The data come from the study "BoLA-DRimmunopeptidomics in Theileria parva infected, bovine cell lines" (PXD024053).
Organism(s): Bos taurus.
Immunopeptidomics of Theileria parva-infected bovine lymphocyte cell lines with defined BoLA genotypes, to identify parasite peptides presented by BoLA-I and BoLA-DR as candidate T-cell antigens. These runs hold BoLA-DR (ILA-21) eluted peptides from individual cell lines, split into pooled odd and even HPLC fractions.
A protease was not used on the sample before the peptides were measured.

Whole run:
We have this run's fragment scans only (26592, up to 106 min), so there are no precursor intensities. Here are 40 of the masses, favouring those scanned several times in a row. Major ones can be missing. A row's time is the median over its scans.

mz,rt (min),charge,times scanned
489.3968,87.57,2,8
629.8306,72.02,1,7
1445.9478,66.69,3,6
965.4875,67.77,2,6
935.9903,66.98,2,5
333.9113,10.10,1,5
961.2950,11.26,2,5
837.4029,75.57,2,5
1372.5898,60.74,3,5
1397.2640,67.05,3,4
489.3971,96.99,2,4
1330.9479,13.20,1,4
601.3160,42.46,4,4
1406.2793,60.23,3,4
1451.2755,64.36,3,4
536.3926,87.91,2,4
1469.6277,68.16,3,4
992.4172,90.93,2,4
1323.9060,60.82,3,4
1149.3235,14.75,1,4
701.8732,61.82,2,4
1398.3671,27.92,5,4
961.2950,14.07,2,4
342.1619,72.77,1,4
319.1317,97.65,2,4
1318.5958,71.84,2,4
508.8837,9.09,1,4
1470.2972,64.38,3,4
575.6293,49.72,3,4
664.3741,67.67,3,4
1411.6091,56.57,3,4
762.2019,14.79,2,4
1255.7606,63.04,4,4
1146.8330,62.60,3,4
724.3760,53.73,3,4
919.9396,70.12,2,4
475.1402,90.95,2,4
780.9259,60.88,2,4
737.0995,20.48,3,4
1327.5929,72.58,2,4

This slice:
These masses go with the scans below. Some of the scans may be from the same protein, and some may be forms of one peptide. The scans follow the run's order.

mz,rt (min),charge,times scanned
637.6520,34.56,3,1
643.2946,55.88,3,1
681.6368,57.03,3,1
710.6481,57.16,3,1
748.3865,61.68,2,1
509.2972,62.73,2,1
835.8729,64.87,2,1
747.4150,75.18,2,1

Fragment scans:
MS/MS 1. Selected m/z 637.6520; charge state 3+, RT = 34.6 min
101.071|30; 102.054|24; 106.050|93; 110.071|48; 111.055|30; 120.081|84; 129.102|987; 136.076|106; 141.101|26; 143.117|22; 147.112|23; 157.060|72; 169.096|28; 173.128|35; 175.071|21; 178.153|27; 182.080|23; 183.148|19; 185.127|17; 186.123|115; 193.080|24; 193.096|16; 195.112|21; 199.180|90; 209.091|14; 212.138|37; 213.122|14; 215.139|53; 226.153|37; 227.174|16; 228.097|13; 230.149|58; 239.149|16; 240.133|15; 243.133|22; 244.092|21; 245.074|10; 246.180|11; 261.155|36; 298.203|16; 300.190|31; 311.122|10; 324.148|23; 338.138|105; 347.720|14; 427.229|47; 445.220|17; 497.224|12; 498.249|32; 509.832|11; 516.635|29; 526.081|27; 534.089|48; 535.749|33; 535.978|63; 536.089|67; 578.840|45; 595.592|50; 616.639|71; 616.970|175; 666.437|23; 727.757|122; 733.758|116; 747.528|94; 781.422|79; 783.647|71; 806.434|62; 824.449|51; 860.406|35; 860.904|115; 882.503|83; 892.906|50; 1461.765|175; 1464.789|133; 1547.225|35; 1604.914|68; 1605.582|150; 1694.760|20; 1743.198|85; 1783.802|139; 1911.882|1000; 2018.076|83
Peaks accounted for: none made
Peptide candidates: no reliable match

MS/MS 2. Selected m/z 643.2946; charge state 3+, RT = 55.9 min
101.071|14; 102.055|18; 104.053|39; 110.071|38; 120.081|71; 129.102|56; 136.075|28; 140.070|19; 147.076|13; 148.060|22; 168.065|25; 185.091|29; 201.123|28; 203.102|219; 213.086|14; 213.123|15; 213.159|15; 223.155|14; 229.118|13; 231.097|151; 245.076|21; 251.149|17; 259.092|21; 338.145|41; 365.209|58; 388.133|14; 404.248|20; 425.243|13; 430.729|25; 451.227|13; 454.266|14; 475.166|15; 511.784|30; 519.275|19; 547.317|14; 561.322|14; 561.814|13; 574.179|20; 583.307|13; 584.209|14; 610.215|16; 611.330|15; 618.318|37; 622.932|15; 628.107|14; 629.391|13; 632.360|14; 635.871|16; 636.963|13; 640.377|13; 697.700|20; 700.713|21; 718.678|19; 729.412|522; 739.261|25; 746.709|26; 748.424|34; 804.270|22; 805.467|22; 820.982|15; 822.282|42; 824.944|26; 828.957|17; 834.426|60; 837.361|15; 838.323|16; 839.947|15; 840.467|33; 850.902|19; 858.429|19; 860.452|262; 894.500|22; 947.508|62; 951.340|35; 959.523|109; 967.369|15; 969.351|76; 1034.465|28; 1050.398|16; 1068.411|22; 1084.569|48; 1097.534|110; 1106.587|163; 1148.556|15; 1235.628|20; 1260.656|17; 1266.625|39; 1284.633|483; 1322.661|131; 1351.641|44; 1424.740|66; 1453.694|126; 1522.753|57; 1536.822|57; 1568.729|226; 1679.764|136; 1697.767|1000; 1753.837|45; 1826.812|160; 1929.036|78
Peaks accounted for: 102.055 immonium E, 104.053 immonium M, 120.081 immonium F, 129.102 y1-H2O, 201.123 int. ID-CO, 203.102 a2, 213.086 b2-H2O, 229.118 int. ID, 231.097 b2, 245.076 int. ED, 259.092 int. EE, 365.209 y6^2, 404.248 y3, 430.729 y7^2, 454.266 int. PIDK, 475.166 b4, 519.275 y4, 583.307 int. PIDKE, 618.318 y10^2, 632.360 y5, 729.412 y6, 804.270 b7-H2O, 822.282 b7, 860.452 y7, 951.340 b8-H2O, 959.523 y8, 969.351 b8, 1050.398 b9-H2O, 1068.411 b9, 1106.587 y9, 1235.628 y10, 1322.661 y11, 1453.694 y12, 1568.729 y13, 1679.764 y14-H2O, 1697.767 y14, 1826.812 y15
Peptide candidates:
1) TEEDMSEFVMPIDKEK: 99%

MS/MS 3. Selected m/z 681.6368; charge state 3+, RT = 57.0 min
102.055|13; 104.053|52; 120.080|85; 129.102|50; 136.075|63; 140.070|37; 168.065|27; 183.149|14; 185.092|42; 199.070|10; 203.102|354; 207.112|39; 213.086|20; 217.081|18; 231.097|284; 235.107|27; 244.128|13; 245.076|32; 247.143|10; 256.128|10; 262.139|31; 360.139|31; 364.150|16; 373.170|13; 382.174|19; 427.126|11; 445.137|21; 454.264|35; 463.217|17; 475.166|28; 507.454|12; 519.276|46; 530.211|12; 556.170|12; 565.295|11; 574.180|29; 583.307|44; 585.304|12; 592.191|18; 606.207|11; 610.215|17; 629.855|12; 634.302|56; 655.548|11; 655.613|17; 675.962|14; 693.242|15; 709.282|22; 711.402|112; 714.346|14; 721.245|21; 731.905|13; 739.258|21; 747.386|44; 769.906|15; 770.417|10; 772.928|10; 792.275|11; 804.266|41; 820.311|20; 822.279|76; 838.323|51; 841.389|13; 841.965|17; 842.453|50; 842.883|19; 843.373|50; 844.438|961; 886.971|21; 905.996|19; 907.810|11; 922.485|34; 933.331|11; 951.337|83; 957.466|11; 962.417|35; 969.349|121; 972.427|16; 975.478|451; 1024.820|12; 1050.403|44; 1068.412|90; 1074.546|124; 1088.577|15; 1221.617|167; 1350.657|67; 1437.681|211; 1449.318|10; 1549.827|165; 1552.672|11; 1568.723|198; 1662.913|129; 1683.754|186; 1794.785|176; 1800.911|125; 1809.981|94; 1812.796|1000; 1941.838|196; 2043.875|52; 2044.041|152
Relative to scan 2, the neutral mass is about 115.03 Da heavier. Recurring here: that scan's b2, b4, b7, b8 and b9. Moved by the same mass: that scan's y3 to 519.276 (y4 here), y4 to 634.302 (y5 here), y5 to 747.386 (y6 here), y6 to 844.438 (y7 here), y7 to 975.478 (y8 here).
Peaks accounted for: 102.055 immonium E, 104.053 immonium M, 120.080 immonium F, 199.070 int. SE-H2O, 203.102 a2, 213.086 b2-H2O, 217.081 int. SE, 231.097 b2, 244.128 y2-H2O, 245.076 int. ED, 247.143 int. FV, 262.139 y2, 360.139 b3, 364.150 int. SEF, 373.170 y3-H2O, 454.264 int. PIDK, 463.217 int. SEFV, 475.166 b4, 519.276 y4, 583.307 int. PIDKE, 606.207 b5, 634.302 y5, 675.962 parent-NH3^3, 693.242 b6, 711.402 int. PIDKEK, 747.386 y6, 804.266 b7-H2O, 822.279 b7, 844.438 y7, 951.337 b8-H2O, 957.466 y8-H2O, 962.417 y16-H2O^2, 969.349 b8, 975.478 y8, 1050.403 b9-H2O, 1068.412 b9, 1074.546 y9, 1221.617 y10, 1350.657 y11, 1437.681 y12, 1568.723 y13, 1683.754 y14, 1794.785 y15-H2O, 1812.796 y15, 1941.838 y16
Peptide candidates:
1) TEEDMSEFVMPIDKEKD: 99%

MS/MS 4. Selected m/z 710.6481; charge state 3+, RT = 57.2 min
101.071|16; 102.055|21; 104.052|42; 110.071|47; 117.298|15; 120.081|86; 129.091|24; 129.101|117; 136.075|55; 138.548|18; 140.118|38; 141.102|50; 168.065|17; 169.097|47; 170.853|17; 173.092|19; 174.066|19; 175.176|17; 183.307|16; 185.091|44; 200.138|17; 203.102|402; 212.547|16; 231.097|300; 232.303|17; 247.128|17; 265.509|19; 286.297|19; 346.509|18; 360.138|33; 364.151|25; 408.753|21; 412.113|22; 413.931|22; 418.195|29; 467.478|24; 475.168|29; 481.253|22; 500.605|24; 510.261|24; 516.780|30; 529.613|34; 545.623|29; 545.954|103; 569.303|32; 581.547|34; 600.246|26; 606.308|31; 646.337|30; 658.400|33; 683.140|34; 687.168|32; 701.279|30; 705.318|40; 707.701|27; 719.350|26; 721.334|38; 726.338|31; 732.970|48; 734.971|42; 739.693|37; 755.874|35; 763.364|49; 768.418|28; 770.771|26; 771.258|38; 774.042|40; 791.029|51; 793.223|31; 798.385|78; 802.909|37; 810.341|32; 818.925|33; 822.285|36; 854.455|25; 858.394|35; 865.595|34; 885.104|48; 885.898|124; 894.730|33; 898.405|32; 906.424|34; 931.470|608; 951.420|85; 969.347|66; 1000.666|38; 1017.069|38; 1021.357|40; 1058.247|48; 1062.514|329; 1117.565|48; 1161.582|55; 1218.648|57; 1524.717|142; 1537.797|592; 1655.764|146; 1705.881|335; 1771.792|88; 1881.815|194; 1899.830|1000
Compared with scan 3, the neutral mass is about 87.03 Da heavier. The peaks in common include scan 3's b2, b3, b4, b7 and b8. Moved by the same mass: scan 3's y4 to 606.308 (y5 here), y5 to 721.334 (y6 here), y7 to 931.470 (y8 here), y8 to 1062.514 (y9 here), y9 to 1161.582 (y10 here).
Peaks accounted for: 102.055 immonium E, 104.052 immonium M, 120.081 immonium F, 203.102 a2, 231.097 b2, 360.138 b3, 364.151 int. SEF, 475.168 b4, 606.308 y5, 719.350 y12^2, 721.334 y6, 822.285 b7, 885.898 y15^2, 931.470 y8, 969.347 b8, 1062.514 y9, 1161.582 y10, 1524.717 y13, 1655.764 y14, 1881.815 y16-H2O, 1899.830 y16
Peptide candidates:
1) TEEDMSEFVMPIDKEKDS: 99%

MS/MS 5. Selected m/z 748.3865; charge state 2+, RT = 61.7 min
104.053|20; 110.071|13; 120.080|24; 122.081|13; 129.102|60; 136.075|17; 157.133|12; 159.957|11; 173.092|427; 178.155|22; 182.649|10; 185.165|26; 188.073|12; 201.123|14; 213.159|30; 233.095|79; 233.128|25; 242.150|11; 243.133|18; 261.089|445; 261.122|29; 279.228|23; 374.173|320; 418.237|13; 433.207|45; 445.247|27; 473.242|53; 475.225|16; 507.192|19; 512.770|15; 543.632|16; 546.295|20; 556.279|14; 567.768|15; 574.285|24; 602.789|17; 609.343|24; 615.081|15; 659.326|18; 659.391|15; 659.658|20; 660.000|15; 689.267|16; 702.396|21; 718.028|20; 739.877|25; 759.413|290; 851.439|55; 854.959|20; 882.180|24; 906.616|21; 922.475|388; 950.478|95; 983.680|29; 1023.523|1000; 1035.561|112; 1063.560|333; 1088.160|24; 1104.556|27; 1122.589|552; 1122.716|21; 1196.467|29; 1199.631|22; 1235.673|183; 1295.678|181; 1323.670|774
Peaks accounted for: 104.053 immonium M, 136.075 immonium Y, 173.092 y2, 185.165 int. IV-CO, 201.123 int. VT, 213.159 int. IV, 233.095 a2, 233.128 int. PY-CO, 243.133 int. EI, 261.089 b2, 261.122 int. PY, 374.173 b3, 433.207 y4, 445.247 a4, 473.242 b4, 546.295 y5, 556.279 b5-H2O, 574.285 b5, 702.396 y6, 759.413 y7, 922.475 y8, 950.478 b8, 1023.523 y9, 1035.561 a9, 1063.560 b9, 1122.589 y10, 1235.673 y11, 1295.678 a11, 1323.670 b11
Peptide candidates:
1) MEIVTYGRIPYPG: 99%

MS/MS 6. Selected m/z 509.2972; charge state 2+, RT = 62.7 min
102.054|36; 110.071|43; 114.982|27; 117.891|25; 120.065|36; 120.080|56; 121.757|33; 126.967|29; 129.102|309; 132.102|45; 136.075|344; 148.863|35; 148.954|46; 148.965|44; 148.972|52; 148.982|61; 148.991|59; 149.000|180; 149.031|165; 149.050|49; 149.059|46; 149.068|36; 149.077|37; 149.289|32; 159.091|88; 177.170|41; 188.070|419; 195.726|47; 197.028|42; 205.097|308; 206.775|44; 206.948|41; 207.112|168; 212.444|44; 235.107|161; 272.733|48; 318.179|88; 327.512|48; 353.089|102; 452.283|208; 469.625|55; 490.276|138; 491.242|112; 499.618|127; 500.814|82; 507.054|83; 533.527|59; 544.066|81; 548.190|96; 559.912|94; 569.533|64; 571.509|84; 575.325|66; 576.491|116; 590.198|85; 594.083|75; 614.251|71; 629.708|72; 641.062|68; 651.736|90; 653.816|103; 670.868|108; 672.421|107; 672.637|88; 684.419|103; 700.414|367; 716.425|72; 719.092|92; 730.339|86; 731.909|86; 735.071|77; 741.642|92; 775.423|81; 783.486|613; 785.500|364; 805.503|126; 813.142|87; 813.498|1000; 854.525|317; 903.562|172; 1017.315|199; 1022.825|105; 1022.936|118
Peaks accounted for: 136.075 immonium Y, 159.091 immonium W, 205.097 y1, 207.112 a2, 235.107 b2, 318.179 y2, 490.276 b4, 672.421 a6, 684.419 y5, 700.414 b6, 783.486 y6, 785.500 a7, 813.498 b7, 854.525 y7
Peptide candidates:
1) YAVRPLLW: 95%

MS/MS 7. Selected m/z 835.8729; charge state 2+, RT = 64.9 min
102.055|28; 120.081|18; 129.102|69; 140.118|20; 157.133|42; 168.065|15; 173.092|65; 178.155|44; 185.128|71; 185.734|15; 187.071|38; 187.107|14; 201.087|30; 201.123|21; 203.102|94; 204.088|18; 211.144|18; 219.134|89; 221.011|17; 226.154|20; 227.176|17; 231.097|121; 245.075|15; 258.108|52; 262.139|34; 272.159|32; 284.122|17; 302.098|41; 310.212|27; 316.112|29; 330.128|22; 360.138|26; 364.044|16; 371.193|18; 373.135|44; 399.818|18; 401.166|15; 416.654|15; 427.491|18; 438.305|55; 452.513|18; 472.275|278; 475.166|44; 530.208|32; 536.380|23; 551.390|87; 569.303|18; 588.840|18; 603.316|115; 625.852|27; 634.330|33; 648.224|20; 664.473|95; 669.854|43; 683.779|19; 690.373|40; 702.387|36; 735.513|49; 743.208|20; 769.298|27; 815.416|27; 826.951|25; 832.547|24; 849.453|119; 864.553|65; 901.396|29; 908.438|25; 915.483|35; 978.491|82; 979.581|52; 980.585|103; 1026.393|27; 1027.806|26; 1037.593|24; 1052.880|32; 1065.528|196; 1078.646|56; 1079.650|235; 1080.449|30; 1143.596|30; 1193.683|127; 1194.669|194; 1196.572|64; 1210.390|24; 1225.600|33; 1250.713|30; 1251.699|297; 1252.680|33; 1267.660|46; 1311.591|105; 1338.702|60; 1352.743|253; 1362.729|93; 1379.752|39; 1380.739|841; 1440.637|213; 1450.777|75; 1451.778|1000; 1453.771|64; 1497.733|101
Against scan 2, the neutral mass is about 257.13 Da lighter. The peaks in common include that scan's b2 and b4. Shifted by that mass: scan 2's y4 to 262.139 (y2 here), y6 to 472.275 (y4 here), y7 to 603.316 (y5 here), y8 to 702.387 (y6 here), y9 to 849.453 (y7 here).
Peaks accounted for: 102.055 immonium E, 120.081 immonium F, 129.102 y1-H2O, 203.102 a2, 231.097 b2, 262.139 y2, 360.138 b3, 472.275 y4, 475.166 b4, 603.316 y5, 702.387 y6, 849.453 y7, 978.491 y8, 1065.528 y9, 1196.572 y10, 1311.591 y11, 1440.637 y12
Peptide candidates:
1) TEEDMSEFVMPIDK: 99%
Further peaks fit a co-eluting peptide: KPLVIIAEDVDGEALS/2 at m/z 834.96, with 219.134 y2, 226.154 b2, 438.305 b4, 551.390 b5, 664.473 b6, 735.513 b7, 864.553 b8, 979.581 b9, 1078.646 b10, 1450.777 b14

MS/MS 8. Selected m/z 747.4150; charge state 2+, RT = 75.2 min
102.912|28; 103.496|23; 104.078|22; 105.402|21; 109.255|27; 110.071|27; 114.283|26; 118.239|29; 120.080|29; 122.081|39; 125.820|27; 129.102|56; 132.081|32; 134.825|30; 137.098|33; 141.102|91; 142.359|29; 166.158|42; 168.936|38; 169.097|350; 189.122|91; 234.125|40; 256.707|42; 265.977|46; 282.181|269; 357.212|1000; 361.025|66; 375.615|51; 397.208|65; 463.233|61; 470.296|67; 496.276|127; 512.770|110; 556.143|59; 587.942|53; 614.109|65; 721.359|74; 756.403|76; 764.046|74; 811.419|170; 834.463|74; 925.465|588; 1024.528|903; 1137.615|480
Peaks accounted for: 141.102 int. PA-CO, 169.097 int. PA, 189.122 y2, 282.181 int. IPA, 357.212 y4, 397.208 b4, 470.296 y5, 496.276 b5, 811.419 b8, 925.465 b9, 1024.528 b10, 1137.615 b11
Peptide candidates:
1) VPAEVVSENVIPALG: 99%

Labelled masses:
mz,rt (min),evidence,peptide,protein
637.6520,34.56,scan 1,unknown,-
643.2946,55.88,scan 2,TEEDMSEFVMPIDKEK,Bone marrow stromal antigen 2 (A0AAA9T1H7)
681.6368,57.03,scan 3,TEEDMSEFVMPIDKEKD,Bone marrow stromal antigen 2 (A0AAA9T1H7)
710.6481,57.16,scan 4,TEEDMSEFVMPIDKEKDS,Bone marrow stromal antigen 2 (A0AAA9T1H7)
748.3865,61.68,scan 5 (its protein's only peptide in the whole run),MEIVTYGRIPYPG,HCK (rests on one peptide)
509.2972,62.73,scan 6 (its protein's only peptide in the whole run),YAVRPLLW,HDAC6 (rests on one peptide)
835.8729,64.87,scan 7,TEEDMSEFVMPIDK,Bone marrow stromal antigen 2 (A0AAA9T1H7)
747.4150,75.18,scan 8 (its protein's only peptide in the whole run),VPAEVVSENVIPALG,PSAP (rests on one peptide)

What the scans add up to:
- Scans 2, 3, 4 and 7: 4 peptides of Bone marrow stromal antigen 2 (LOC100298356, A0AAA9T1H7). These scans cover residues 3-20 of its 123 residues.